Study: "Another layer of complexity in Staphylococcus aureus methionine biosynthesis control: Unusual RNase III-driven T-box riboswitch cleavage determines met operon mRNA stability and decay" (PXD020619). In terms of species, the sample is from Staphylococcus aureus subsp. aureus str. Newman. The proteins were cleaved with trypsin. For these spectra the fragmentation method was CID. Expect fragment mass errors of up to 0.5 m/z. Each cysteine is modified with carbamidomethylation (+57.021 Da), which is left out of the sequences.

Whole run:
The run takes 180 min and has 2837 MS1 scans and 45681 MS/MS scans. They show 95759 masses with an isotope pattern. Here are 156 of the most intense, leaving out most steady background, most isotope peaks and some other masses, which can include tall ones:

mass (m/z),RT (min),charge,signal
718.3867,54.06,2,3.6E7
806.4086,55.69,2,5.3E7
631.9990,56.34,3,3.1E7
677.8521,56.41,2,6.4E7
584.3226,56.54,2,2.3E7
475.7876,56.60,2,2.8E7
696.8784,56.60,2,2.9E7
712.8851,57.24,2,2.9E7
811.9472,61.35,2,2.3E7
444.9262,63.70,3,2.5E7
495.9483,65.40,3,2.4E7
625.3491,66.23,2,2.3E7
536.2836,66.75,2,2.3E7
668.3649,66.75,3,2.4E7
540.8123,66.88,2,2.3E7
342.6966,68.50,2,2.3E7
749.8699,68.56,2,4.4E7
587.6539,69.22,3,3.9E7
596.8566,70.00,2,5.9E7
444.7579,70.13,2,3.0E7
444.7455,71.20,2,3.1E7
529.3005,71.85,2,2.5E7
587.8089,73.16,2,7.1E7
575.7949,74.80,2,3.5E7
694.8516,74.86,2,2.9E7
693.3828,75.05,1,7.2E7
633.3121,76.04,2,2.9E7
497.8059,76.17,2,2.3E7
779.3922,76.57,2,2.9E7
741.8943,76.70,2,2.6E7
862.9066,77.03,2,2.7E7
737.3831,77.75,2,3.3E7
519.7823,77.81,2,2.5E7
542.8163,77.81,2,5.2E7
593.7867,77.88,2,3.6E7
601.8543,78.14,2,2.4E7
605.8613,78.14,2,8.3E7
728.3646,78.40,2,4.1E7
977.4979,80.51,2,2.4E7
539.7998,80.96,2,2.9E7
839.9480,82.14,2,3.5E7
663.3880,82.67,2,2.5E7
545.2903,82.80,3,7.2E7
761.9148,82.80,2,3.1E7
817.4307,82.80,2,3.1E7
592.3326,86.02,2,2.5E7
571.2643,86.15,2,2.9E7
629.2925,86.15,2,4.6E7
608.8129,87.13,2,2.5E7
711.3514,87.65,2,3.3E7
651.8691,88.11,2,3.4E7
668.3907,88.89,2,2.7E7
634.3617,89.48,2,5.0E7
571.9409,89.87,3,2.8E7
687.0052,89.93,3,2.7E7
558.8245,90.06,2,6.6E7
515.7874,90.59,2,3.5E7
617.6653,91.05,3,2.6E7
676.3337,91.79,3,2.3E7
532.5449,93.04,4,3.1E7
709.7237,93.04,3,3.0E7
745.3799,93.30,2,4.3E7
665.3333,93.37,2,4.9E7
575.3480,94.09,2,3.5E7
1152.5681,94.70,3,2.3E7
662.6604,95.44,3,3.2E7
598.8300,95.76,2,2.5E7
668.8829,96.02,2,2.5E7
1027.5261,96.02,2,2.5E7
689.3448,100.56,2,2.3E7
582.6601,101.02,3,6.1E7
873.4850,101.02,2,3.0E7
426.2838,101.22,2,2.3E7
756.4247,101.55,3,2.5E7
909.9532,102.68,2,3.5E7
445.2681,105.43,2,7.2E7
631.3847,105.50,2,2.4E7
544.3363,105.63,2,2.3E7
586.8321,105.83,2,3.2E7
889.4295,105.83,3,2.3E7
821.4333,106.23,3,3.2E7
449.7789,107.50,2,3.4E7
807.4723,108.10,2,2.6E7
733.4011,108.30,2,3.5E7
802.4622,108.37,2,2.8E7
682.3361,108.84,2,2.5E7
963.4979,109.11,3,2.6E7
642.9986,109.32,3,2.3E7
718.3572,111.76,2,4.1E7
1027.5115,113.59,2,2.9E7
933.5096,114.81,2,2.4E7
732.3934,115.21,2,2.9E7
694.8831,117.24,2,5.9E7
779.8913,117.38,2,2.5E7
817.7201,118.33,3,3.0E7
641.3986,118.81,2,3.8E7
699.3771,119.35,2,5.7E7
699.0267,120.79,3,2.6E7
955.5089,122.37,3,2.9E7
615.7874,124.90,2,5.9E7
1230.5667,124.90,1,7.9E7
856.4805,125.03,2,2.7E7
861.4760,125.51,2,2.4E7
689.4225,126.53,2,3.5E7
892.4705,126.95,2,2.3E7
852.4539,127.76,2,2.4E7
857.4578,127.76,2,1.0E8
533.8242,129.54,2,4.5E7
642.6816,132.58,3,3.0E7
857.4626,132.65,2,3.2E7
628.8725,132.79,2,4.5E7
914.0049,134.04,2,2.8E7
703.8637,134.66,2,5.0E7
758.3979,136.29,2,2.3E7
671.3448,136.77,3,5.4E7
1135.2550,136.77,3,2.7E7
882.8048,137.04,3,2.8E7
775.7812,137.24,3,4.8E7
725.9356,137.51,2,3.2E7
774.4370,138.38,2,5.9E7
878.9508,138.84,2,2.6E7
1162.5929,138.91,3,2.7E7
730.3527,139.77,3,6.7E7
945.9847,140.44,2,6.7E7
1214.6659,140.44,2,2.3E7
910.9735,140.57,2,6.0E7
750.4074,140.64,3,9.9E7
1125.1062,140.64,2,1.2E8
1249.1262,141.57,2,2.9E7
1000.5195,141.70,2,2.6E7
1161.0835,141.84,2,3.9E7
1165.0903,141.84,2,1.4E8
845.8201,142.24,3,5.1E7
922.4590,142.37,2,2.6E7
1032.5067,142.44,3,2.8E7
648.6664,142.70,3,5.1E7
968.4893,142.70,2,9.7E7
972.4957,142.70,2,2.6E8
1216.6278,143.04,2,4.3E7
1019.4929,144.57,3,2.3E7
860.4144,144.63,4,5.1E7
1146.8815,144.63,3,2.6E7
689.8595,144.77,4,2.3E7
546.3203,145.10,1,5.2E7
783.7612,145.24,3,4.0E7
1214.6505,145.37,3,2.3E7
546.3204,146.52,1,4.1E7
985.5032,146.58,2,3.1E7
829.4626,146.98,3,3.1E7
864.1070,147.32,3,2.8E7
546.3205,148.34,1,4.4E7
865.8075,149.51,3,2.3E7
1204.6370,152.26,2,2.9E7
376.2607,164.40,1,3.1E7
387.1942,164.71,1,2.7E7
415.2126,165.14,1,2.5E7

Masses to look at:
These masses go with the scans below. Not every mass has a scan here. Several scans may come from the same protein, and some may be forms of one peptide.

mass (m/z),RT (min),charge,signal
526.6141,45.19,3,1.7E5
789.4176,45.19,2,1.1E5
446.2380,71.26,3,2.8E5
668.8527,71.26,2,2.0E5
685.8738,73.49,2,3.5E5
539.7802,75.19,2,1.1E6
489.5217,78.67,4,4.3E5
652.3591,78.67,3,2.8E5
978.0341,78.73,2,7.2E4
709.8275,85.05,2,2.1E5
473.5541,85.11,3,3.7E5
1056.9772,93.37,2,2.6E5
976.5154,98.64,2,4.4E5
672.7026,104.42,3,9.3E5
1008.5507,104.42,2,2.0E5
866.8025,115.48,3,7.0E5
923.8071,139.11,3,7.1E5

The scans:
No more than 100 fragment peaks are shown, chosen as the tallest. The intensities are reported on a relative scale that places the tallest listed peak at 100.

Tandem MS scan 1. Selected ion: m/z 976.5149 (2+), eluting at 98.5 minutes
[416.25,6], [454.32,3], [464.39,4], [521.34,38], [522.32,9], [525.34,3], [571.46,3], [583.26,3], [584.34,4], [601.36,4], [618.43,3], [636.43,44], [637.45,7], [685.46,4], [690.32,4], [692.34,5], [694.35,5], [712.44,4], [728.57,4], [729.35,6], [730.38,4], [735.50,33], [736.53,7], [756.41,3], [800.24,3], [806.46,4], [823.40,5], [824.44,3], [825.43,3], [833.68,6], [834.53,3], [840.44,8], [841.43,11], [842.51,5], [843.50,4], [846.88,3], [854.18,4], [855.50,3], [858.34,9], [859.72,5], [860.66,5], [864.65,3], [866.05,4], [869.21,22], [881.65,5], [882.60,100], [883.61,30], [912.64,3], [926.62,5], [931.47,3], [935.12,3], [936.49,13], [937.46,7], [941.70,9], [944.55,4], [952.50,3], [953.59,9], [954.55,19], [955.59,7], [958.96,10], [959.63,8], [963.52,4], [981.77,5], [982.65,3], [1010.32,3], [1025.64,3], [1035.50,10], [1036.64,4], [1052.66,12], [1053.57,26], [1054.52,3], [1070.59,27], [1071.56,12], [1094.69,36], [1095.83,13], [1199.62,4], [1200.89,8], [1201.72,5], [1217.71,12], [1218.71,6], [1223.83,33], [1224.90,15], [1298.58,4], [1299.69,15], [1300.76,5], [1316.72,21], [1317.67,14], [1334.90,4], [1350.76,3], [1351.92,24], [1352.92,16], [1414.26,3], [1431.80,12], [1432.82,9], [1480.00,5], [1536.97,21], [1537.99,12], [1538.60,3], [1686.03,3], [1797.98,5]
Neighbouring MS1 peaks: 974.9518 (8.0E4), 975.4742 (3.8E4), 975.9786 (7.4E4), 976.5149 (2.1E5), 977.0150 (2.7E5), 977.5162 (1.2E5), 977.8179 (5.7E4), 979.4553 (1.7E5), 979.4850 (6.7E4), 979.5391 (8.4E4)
Peak annotations: 416.25: b4, 464.39: y4, 521.34: y5, 522.32: y5 13C, 583.26: b6-H2O, 584.34: b6-NH3, 601.36: b6, 618.43: y6-H2O, 636.43: y6, 637.45: y6 13C, 712.44: b7-NH3, 729.35: b7, 735.50: y7, 736.53: y7 13C, 840.44: b8-H2O, 841.43: b8-NH3, 842.51: b8-NH3 13C, 858.34: b8, 864.65: y8-H2O, 869.21: y16²⁺, 882.60: y8, 883.61: y8 13C, 953.59: b9-H2O, 954.55: b9-NH3, 955.59: b9-NH3 13C, 981.77: y9, 982.65: y9 13C, 1052.66: b10-H2O, 1053.57: b10-NH3, 1054.52: b10-NH3 13C, 1070.59: b10, 1071.56: b10 13C, 1094.69: y10, 1095.83: y10 13C, 1199.62: b11-H2O, 1217.71: b11, 1218.71: b11 13C, 1223.83: y11, 1224.90: y11 13C, 1299.69: b12-NH3, 1300.76: b12-NH3 13C, 1316.72: b12, 1317.67: b12 13C, 1334.90: y12-NH3, 1351.92: y12, 1352.92: y12 13C, 1431.80: b13, 1432.82: b13 13C, 1480.00: y13, 1536.97: y14, 1537.99: y14 13C, 1797.98: b17
Rank 1: TNAEGQQEIVFVDGPVIK[Label:13C(6)15N(2)]
Estimated confidence: almost certain
From: Uncharacterized protein SAV1409 (SAV1409, Q99U78)

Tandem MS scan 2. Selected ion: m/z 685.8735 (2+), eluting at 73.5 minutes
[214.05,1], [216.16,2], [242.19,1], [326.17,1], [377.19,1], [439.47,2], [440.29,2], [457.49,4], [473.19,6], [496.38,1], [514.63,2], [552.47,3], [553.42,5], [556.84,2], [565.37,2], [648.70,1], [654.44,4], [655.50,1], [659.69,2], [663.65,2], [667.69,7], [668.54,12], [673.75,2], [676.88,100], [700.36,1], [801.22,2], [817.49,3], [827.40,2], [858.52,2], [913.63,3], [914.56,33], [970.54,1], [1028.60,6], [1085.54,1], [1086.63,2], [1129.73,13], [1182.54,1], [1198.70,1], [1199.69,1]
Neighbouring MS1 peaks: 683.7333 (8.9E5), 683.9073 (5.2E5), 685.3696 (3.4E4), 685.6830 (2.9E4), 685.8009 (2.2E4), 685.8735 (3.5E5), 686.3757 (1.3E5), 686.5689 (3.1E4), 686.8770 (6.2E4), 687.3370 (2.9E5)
Peak annotations: 326.17: b3-NH3, 440.29: b4-NH3, 457.49: b4, 496.38: y4, 553.42: y5, 654.44: y6, 655.50: y6 13C, 676.88: parent-H2O²⁺, 817.49: y7, 914.56: y8, 1028.60: y9, 1085.54: b10-H2O, 1129.73: y10, 1198.70: b11-H2O
Rank 1: QITNPYTGEVIK[Label:13C(6)15N(2)]
Estimated confidence: almost certain
From: Uncharacterized protein SAV1409 (SAV1409, Q99U78)

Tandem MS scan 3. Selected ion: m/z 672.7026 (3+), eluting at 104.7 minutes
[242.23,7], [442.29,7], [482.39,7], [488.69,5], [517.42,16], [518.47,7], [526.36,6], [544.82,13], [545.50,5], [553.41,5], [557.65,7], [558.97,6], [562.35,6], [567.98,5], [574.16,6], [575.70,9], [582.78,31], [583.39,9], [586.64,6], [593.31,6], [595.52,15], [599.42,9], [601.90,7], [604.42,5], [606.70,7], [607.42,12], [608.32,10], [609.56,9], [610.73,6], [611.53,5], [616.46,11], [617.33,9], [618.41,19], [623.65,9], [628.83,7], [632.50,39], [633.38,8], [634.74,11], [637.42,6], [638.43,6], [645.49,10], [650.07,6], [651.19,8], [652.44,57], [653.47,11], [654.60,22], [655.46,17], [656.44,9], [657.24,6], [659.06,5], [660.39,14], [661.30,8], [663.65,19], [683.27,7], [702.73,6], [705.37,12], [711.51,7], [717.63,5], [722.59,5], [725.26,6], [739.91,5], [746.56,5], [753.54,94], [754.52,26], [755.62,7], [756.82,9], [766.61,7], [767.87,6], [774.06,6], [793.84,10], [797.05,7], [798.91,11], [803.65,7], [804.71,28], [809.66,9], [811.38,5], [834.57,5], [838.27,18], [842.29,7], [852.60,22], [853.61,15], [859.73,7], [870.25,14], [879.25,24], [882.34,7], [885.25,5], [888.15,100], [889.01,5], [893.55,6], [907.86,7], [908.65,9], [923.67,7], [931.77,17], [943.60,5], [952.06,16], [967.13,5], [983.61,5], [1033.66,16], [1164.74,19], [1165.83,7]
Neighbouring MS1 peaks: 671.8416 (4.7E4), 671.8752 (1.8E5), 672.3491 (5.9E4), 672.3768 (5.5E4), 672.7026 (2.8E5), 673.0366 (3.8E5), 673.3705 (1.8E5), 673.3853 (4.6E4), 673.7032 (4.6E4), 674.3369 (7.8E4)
Peak annotations: 242.23: b2, 482.39: y4, 517.42: b9²⁺, 582.78: b10²⁺, 595.52: y5, 607.42: b5 or y11²⁺, 623.65: b11-H2O²⁺, 632.50: b11²⁺, 652.44: y6, 653.47: y6 13C, 705.37: y13²⁺, 711.51: b13²⁺, 753.54: y7, 754.52: y7 13C, 774.06: y14²⁺, 803.65: b7, 834.57: y8-H2O, 852.60: y8, 853.61: y8 13C, 879.25: y16-H2O²⁺, 888.15: y16²⁺, 931.77: b17²⁺, 952.06: y17²⁺, 983.61: y9, 1033.66: b9, 1164.74: b10, 1165.83: b10 13C
Rank 1: IQVEHPVTEMVTGIDLVK[Label:13C(6)15N(2)]
Estimated confidence: almost certain
From: Biotin carboxylase (QU38_09300, A0AA40JNC2)

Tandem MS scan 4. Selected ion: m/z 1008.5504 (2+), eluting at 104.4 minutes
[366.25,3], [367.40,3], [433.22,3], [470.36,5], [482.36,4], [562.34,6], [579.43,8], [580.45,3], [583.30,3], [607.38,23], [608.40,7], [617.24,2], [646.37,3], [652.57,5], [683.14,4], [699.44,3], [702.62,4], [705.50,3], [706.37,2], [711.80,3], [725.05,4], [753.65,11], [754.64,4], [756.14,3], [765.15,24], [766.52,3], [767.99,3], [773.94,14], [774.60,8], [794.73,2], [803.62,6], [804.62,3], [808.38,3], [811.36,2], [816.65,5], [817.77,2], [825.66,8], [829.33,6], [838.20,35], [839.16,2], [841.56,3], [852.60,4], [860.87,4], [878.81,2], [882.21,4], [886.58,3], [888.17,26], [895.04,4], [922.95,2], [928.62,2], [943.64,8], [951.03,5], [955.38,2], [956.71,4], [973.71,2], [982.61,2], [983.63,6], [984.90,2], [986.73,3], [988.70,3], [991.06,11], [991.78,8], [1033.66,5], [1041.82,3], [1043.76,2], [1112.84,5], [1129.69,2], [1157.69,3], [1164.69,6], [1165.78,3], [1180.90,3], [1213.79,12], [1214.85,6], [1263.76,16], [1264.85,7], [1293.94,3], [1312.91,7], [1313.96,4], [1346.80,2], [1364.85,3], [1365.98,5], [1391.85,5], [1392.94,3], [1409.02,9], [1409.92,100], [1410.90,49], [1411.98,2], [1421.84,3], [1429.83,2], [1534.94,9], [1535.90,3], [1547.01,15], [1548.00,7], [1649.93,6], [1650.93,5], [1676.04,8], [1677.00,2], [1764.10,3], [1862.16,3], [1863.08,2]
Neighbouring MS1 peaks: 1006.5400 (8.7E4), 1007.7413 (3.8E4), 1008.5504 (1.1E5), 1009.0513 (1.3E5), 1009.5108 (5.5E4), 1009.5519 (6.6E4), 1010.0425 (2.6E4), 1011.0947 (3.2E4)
The same neutral mass as scan 3, in a different charge state and at about the same time. Shared peaks include scan 3's y4, y6, y7, y8, y9, y13²⁺, y14²⁺ and y16²⁺.
Peak annotations: 367.40: y3, 470.36: b4, 482.36: y4, 579.43: a5, 607.38: b5, 608.40: b5 13C, 652.57: y6, 705.50: y13²⁺, 753.65: y7, 754.64: y7 13C, 765.15: y14-H2O²⁺, 773.94: y14²⁺, 803.62: b7, 804.62: b7 13C, 838.20: y15²⁺, 852.60: y8, 886.58: b8-H2O, 888.17: y16²⁺, 983.63: y9, 1033.66: b9, 1112.84: y10, 1164.69: b10, 1165.78: b10 13C, 1213.79: y11, 1214.85: y11 13C, 1263.76: b11, 1264.85: b11 13C, 1312.91: y12, 1313.96: y12 13C, 1346.80: b12-H2O, 1364.85: b12, 1391.85: y13-H2O, 1409.92: y13, 1410.90: y13 13C, 1421.84: b13, 1534.94: b14, 1535.90: b14 13C, 1547.01: y14, 1548.00: y14 13C, 1649.93: b15, 1650.93: b15 13C, 1676.04: y15, 1677.00: y15 13C, 1862.16: b17, 1863.08: b17 13C
Rank 1: IQVEHPVTEMVTGIDLVK[Label:13C(6)15N(2)]
Estimated confidence: almost certain
From: Biotin carboxylase (QU38_09300, A0AA40JNC2)

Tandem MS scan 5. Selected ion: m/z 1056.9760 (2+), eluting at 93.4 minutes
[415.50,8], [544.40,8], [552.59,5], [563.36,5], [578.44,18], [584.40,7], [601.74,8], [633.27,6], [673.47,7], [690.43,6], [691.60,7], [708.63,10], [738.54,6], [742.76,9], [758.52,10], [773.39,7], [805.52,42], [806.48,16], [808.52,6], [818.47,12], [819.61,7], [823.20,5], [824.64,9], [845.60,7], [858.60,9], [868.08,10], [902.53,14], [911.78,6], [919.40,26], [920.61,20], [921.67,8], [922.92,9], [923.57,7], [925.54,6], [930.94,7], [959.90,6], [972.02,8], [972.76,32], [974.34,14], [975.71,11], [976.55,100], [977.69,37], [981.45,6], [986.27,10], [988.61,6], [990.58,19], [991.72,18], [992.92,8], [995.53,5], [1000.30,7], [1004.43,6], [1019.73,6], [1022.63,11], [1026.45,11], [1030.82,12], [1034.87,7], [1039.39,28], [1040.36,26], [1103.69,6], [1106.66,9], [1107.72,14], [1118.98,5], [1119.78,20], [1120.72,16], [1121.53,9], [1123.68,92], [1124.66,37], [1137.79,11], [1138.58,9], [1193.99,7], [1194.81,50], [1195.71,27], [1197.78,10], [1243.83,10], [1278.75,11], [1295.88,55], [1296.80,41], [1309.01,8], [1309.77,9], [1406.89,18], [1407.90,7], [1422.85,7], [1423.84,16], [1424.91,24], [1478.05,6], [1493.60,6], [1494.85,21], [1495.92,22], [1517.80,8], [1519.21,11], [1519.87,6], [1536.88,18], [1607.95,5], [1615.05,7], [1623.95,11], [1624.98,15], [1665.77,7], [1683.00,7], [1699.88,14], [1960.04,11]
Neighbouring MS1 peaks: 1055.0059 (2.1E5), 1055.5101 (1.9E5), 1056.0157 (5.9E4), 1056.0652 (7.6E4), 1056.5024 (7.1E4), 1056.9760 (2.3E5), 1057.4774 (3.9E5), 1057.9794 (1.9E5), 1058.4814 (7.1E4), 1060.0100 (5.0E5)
Peak annotations: 415.50: y3, 578.44: y4, 690.43: b6, 691.60: y5, 805.52: y7, 806.48: y7 13C, 818.47: b7, 819.61: b7 13C, 902.53: b8-NH3 or y8-NH3, 919.40: b8 or y8, 976.55: y9, 977.69: y9 13C, 990.58: b9, 1106.66: y10-NH3, 1123.68: y10, 1124.66: y10 13C, 1194.81: y11, 1195.71: y11 13C, 1278.75: y12-NH3, 1295.88: y12, 1296.80: y12 13C, 1422.85: b14, 1423.84: y13, 1494.85: y14, 1495.92: y14 13C, 1517.80: b15-H2O, 1623.95: y15
Rank 1: MTEQEAQTAFGNGGLYMEK[Label:13C(6)15N(2)]
Estimated confidence: almost certain
From: Biotin carboxylase (QU38_09300, A0AA40JNC2)

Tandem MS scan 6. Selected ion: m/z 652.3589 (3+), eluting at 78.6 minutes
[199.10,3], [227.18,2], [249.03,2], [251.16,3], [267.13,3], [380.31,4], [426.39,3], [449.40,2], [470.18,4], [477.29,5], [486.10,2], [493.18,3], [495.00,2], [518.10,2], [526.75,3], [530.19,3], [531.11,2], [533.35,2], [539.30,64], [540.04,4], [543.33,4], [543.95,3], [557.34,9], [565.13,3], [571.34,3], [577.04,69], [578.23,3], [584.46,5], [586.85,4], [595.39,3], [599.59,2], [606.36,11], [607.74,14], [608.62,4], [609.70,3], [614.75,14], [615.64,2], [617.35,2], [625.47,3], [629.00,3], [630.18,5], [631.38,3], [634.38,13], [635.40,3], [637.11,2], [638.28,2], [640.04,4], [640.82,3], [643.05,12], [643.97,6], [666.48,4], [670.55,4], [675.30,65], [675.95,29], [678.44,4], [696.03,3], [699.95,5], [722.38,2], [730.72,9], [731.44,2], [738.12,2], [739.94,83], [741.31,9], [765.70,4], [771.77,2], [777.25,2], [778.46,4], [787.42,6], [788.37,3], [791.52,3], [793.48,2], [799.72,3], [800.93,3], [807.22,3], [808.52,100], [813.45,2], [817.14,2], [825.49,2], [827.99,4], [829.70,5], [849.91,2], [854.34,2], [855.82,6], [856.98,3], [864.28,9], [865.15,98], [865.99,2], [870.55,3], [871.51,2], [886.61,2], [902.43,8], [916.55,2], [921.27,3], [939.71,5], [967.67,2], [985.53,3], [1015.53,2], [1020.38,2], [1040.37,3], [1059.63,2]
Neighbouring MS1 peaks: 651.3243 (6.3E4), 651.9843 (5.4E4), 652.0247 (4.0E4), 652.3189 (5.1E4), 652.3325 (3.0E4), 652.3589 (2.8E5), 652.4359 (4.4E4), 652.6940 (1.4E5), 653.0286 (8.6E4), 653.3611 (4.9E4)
Peak annotations: 227.18: b2, 426.39: y4, 477.29: b4, 539.30: y5-H2O or y14³⁺, 557.34: y5, 606.36: b5, 607.74: b10²⁺, 614.75: y16³⁺, 634.38: b11-H2O²⁺, 643.05: b11²⁺, 675.30: y12²⁺, 730.72: y13-H2O²⁺, 739.94: y13²⁺, 741.31: y7, 808.52: y14²⁺, 865.15: y15²⁺, 870.55: y8, 985.53: y9
Rank 1: LIIHEPTR[Label:13C(6)15N(4)]DEAIMAGIR[Label:13C(6)15N(4)]
Estimated confidence: almost certain
From: Biotin carboxylase (QU38_09300, A0AA40JNC2)

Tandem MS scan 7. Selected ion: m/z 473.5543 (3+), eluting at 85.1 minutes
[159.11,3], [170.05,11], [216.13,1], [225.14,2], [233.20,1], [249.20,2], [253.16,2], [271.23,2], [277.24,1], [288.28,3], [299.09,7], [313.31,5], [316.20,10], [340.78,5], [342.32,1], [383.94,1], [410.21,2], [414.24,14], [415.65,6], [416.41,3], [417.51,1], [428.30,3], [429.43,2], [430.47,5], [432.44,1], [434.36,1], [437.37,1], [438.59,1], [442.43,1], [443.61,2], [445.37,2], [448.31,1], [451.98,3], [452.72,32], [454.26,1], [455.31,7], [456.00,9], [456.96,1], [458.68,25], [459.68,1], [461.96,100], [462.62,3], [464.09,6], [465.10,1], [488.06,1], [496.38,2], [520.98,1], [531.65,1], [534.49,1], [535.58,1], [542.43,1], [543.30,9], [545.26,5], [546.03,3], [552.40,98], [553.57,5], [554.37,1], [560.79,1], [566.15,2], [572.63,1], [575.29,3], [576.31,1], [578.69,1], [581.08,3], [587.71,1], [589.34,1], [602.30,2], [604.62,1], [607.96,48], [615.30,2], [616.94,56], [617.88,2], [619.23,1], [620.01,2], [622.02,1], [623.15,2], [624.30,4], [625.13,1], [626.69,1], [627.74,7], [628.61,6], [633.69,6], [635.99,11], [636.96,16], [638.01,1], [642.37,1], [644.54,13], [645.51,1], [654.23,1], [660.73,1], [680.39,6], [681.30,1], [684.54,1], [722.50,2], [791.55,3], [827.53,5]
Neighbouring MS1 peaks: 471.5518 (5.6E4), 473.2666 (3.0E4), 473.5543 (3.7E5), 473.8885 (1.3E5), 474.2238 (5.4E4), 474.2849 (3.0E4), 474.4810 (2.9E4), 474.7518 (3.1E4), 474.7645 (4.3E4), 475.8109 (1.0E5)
Peak annotations: 288.28: a2, 313.31: y3, 316.20: b2, 340.78: y6²⁺, 414.24: y7²⁺, 428.30: y4, 461.96: y8-H2O²⁺, 543.30: y5, 552.40: y9²⁺, 607.96: y10-H2O²⁺, 616.94: y10²⁺, 680.39: y6, 681.30: y6 13C, 827.53: y7
Rank 1: WEYIFHDDASK[Label:13C(6)15N(2)]
Estimated confidence: almost certain
From: Homoserine kinase (thrB, A6QGN2)

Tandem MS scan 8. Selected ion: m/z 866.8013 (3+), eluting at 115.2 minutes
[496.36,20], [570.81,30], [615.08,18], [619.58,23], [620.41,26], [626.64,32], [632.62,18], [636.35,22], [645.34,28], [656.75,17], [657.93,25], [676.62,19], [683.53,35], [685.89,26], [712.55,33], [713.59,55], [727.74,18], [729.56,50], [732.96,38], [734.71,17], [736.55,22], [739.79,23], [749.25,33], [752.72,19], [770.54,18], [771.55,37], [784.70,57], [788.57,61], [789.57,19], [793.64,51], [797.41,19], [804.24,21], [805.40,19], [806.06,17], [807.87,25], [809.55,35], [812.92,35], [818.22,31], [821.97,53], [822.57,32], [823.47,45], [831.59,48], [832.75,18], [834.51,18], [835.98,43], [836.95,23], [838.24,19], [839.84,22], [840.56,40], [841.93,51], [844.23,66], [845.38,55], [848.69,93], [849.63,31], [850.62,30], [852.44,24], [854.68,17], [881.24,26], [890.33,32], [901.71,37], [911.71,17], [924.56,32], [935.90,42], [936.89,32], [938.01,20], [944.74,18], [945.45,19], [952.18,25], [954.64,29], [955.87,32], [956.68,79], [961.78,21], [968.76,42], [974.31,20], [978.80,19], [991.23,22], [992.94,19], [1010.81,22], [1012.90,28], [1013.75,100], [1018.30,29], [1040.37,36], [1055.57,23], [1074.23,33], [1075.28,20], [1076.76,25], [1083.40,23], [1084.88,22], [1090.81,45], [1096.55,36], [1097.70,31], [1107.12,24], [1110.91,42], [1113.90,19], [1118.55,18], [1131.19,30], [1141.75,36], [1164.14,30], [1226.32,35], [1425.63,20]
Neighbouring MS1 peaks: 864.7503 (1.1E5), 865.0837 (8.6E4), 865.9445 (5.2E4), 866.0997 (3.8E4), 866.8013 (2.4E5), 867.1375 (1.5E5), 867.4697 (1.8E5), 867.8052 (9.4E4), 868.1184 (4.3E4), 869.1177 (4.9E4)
Peak annotations: 615.08: y12²⁺, 620.41: b6-H2O or b12-H2O²⁺, 645.34: y5, 685.89: b13²⁺, 729.56: b14²⁺, 771.55: y15²⁺, 793.64: b16²⁺, 821.97: b17²⁺, 823.47: b8, 956.68: y8, 1013.75: y9, 1084.88: y10, 1090.81: b22²⁺, 1113.90: y21²⁺, 1141.75: y11, 1164.14: b23²⁺
Rank 1: TIASQHNAYATVISGAGPTILIFSR[Label:13C(6)15N(4)]
Estimated confidence: almost certain
From: Homoserine kinase (thrB, A6QGN2)

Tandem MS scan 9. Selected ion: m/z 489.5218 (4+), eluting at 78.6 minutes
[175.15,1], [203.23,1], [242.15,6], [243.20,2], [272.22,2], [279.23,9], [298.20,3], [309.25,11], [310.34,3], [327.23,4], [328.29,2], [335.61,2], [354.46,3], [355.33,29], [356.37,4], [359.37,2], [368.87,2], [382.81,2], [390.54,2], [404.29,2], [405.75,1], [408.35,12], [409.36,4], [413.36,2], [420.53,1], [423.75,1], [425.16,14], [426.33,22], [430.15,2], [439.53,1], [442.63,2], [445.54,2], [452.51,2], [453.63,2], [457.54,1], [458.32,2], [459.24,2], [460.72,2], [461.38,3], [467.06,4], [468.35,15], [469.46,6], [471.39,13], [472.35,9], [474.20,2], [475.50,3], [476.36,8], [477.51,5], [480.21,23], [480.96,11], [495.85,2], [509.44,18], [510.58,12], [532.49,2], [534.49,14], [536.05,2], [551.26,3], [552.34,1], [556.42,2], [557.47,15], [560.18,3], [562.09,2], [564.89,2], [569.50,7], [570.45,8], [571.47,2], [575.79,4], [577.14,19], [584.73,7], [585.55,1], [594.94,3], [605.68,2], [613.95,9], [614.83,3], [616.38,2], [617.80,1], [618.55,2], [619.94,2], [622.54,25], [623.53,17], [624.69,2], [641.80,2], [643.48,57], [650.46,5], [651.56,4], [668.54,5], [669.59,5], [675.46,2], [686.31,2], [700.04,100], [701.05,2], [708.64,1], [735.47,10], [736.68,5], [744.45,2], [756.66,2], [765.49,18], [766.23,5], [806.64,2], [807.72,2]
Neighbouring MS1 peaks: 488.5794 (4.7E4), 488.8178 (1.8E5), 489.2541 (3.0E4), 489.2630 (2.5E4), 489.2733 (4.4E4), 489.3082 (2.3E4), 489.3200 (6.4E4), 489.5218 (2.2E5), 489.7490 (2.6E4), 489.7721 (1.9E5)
Same neutral mass as scan 6, in a different charge state and at about the same time. The peaks in common include that scan's b11²⁺, y4 and y5.
Peak annotations: 279.23: y5²⁺, 298.20: y2, 355.33: y3, 356.37: y3 13C, 408.35: y4-H2O, 426.33: y4, 534.49: b9-H2O²⁺ or b14³⁺, 557.47: y5, 643.48: b11²⁺, 700.04: b12²⁺, 765.49: b13²⁺
Rank 1: LIIHEPTR[Label:13C(6)15N(4)]DEAIMAGIR[Label:13C(6)15N(4)]
Estimated confidence: almost certain
From: Biotin carboxylase (QU38_09300, A0AA40JNC2)

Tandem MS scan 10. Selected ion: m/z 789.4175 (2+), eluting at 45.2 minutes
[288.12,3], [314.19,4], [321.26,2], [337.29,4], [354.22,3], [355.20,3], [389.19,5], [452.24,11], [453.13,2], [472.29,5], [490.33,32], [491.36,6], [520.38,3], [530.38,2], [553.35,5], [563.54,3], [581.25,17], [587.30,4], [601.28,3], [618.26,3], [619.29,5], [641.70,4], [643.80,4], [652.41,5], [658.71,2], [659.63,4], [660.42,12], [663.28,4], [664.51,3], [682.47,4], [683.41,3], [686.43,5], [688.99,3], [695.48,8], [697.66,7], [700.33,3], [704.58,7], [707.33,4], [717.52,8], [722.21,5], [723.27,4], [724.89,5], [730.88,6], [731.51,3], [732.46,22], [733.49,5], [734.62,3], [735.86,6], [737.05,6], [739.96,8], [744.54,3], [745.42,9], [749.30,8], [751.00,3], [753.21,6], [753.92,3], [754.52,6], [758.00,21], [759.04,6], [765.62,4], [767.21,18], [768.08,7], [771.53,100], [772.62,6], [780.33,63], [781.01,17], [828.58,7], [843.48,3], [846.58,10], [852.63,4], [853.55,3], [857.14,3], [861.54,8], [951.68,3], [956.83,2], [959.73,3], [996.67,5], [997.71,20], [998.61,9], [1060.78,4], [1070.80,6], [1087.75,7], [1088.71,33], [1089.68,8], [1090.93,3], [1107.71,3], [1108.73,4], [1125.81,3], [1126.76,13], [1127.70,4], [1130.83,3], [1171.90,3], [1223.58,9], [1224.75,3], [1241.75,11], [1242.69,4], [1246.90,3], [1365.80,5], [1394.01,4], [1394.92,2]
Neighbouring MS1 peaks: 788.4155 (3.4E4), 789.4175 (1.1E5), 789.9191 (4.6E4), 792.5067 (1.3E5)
Peak annotations: 337.29: b3, 452.24: b4, 453.13: b4 13C, 490.33: y4, 491.36: y4 13C, 553.35: a5, 581.25: b5, 717.52: b6, 732.46: y6, 733.49: y6 13C, 739.96: y12²⁺, 780.33: parent-H2O²⁺, 828.58: b7-H2O, 843.48: y7-H2O, 846.58: b7, 861.54: y7, 959.73: b8, 997.71: y8, 998.61: y8 13C, 1088.71: b9, 1089.68: b9 13C, 1108.73: y9-H2O, 1126.76: y9, 1127.70: y9 13C, 1241.75: y10, 1242.69: y10 13C, 1365.80: a12
Rank 1: VAR[Label:13C(6)15N(4)]DEK[Label:13C(6)15N(2)]ELETGFR[Label:13C(6)15N(4)]
Estimated confidence: almost certain
From: Biotin carboxylase (QU38_09300, A0AA40JNC2)

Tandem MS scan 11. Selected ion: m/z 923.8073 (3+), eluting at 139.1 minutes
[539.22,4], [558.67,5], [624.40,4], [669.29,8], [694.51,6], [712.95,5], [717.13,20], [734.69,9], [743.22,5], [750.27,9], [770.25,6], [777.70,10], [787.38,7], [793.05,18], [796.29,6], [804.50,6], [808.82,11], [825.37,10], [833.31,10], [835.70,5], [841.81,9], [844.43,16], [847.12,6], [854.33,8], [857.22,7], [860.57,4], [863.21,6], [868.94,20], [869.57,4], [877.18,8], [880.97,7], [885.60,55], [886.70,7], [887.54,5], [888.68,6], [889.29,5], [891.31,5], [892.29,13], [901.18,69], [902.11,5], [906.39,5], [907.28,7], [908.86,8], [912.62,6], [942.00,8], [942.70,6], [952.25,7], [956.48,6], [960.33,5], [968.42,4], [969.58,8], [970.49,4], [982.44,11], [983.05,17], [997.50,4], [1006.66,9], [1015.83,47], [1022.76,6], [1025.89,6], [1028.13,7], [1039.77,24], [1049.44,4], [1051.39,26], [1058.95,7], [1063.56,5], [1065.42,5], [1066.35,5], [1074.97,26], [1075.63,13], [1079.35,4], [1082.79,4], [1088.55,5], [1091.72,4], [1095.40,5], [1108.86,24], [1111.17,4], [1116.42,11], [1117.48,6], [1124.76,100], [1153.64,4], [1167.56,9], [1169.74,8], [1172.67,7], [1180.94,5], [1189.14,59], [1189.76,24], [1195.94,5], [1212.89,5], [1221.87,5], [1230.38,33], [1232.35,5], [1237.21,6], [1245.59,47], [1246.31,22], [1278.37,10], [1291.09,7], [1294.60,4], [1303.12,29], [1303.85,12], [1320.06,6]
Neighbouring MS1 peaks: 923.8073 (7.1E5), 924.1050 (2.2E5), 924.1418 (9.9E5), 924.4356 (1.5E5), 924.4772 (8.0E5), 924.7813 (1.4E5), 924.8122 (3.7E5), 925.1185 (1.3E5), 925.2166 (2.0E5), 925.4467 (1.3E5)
Peak annotations: 750.27: b19³⁺, 868.94: b22³⁺, 901.18: b15²⁺, 969.58: y8, 970.49: y8 13C, 982.44: b16²⁺, 1039.77: b17²⁺ or y17²⁺, 1074.97: b18²⁺, 1124.76: b19²⁺, 1153.64: y10, 1189.14: b20²⁺, 1245.59: b21²⁺, 1278.37: y21²⁺, 1303.12: b22²⁺
Rank 1: TIIDK[Label:13C(6)15N(2)]LEDER[Label:13C(6)15N(4)]EQQAIYNAVELNF
Estimated confidence: almost certain
From: Uncharacterized protein SAV1409 (SAV1409, Q99U78)

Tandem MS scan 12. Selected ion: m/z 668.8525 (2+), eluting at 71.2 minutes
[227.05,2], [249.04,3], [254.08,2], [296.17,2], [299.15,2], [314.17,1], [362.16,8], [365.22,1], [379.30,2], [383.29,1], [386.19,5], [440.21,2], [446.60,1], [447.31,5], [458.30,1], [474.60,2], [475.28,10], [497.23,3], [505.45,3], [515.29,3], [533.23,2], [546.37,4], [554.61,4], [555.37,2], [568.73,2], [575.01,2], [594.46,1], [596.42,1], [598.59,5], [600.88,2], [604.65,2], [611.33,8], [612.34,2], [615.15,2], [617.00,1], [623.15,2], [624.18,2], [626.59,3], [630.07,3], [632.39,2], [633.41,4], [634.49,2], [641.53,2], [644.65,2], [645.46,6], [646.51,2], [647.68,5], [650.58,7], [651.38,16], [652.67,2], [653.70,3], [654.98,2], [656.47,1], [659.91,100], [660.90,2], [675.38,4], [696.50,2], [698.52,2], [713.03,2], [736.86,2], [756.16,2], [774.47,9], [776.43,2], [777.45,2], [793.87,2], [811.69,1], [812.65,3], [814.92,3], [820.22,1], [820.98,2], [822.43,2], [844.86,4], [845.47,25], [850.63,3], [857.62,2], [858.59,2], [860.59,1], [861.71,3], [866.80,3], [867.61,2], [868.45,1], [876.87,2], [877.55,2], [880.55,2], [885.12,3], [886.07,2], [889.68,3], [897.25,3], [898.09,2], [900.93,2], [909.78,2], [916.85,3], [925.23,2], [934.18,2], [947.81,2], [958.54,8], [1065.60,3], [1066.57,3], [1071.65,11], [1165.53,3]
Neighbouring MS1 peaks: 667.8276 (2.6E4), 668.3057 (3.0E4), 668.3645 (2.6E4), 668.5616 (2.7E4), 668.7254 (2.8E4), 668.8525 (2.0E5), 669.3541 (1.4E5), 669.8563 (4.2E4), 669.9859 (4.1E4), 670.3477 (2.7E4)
Peak annotations: 362.16: b3-NH3, 475.28: b4-NH3, 546.37: b5-NH3, 645.46: y5, 646.51: y5 13C, 659.91: parent-H2O²⁺, 675.38: b6-NH3, 774.47: y6, 845.47: y7, 958.54: y8, 1065.60: b9-H2O, 1066.57: b9-NH3, 1071.65: y9, 1165.53: b10-NH3
Rank 1: QHLIAEFDEVK[Label:13C(6)15N(2)]
Estimated confidence: almost certain
From: Homoserine kinase (thrB, A6QGN2)

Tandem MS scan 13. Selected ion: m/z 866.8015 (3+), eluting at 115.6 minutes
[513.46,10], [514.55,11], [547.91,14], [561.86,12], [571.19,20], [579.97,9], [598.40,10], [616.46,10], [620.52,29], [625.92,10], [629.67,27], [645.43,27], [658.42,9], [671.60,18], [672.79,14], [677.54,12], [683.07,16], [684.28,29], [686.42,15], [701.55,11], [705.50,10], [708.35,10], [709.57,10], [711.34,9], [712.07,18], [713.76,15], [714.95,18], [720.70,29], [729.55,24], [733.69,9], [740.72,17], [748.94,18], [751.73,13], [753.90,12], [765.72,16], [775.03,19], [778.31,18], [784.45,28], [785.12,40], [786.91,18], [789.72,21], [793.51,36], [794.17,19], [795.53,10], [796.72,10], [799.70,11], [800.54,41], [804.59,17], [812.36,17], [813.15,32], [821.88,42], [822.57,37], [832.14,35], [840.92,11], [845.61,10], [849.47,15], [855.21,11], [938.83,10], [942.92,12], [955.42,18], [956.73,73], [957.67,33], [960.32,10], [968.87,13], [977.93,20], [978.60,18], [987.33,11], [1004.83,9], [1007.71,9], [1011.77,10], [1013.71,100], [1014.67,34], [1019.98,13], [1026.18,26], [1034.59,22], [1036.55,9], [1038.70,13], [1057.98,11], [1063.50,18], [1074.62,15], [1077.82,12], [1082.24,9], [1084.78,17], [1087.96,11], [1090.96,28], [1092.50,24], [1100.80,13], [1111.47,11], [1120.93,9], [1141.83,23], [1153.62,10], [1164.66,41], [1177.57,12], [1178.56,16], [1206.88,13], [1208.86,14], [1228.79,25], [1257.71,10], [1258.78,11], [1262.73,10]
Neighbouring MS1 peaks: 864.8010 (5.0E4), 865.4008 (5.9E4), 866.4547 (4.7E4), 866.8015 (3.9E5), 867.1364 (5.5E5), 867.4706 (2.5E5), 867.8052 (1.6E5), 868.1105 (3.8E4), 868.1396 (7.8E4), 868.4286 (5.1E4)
Same precursor as scan 8 and at about the same time. Recurring here: scan 8's b16²⁺, b17²⁺, b22²⁺, y5, y8, y9, y10 and y11.
Peak annotations: 629.67: b12²⁺, 645.43: y5, 671.60: y13²⁺, 729.55: b14²⁺, 793.51: b16²⁺, 813.15: b17-H2O²⁺, 821.88: b17²⁺, 956.73: y8, 957.67: y8 13C, 1013.71: y9, 1014.67: y9 13C, 1084.78: y10, 1090.96: b22²⁺, 1141.83: y11, 1228.79: y12, 1257.71: b12
Rank 1: TIASQHNAYATVISGAGPTILIFSR[Label:13C(6)15N(4)]
Estimated confidence: more likely than not
From: Homoserine kinase (thrB, A6QGN2), if the peptide is right

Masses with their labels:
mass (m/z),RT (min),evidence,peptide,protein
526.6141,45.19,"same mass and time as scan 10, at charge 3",VAR[Label:13C(6)15N(4)]DEK[Label:13C(6)15N(2)]ELETGFR[Label:13C(6)15N(4)],Biotin carboxylase (A0AA40JNC2)
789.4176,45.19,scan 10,VAR[Label:13C(6)15N(4)]DEK[Label:13C(6)15N(2)]ELETGFR[Label:13C(6)15N(4)],Biotin carboxylase (A0AA40JNC2)
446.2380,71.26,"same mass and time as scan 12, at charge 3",QHLIAEFDEVK[Label:13C(6)15N(2)],thrB
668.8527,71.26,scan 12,QHLIAEFDEVK[Label:13C(6)15N(2)],thrB
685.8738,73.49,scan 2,QITNPYTGEVIK[Label:13C(6)15N(2)],SAV1409
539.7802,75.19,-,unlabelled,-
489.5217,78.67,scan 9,LIIHEPTR[Label:13C(6)15N(4)]DEAIMAGIR[Label:13C(6)15N(4)],Biotin carboxylase (A0AA40JNC2)
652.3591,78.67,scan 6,LIIHEPTR[Label:13C(6)15N(4)]DEAIMAGIR[Label:13C(6)15N(4)],Biotin carboxylase (A0AA40JNC2)
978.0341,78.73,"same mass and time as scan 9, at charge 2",LIIHEPTR[Label:13C(6)15N(4)]DEAIMAGIR[Label:13C(6)15N(4)],Biotin carboxylase (A0AA40JNC2)
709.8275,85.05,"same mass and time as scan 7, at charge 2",WEYIFHDDASK[Label:13C(6)15N(2)],thrB
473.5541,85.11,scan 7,WEYIFHDDASK[Label:13C(6)15N(2)],thrB
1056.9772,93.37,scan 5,MTEQEAQTAFGNGGLYMEK[Label:13C(6)15N(2)],Biotin carboxylase (A0AA40JNC2)
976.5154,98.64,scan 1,TNAEGQQEIVFVDGPVIK[Label:13C(6)15N(2)],SAV1409
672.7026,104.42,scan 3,IQVEHPVTEMVTGIDLVK[Label:13C(6)15N(2)],Biotin carboxylase (A0AA40JNC2)
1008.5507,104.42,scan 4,IQVEHPVTEMVTGIDLVK[Label:13C(6)15N(2)],Biotin carboxylase (A0AA40JNC2)
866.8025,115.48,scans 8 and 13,TIASQHNAYATVISGAGPTILIFSR[Label:13C(6)15N(4)],thrB
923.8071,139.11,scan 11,TIIDK[Label:13C(6)15N(2)]LEDER[Label:13C(6)15N(4)]EQQAIYNAVELNF,SAV1409

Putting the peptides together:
- Scans 1, 2 and 11: 3 peptides of Uncharacterized protein SAV1409 (SAV1409, Q99U78). These scans cover residues 74-91, 124-135 and 241-263 of its 263 residues.
- Scans 3, 4, 5, 6, 9 and 10: 4 peptides of Biotin carboxylase (QU38_09300, A0AA40JNC2). These scans cover residues 169-200, 293-310 and 389-405 of its 451 residues.
- Scans 7, 8 and 12: 3 peptides of Homoserine kinase (thrB, A6QGN2). These scans cover residues 43-53 and 232-267 of its 304 residues. Scan 13 may belong here too.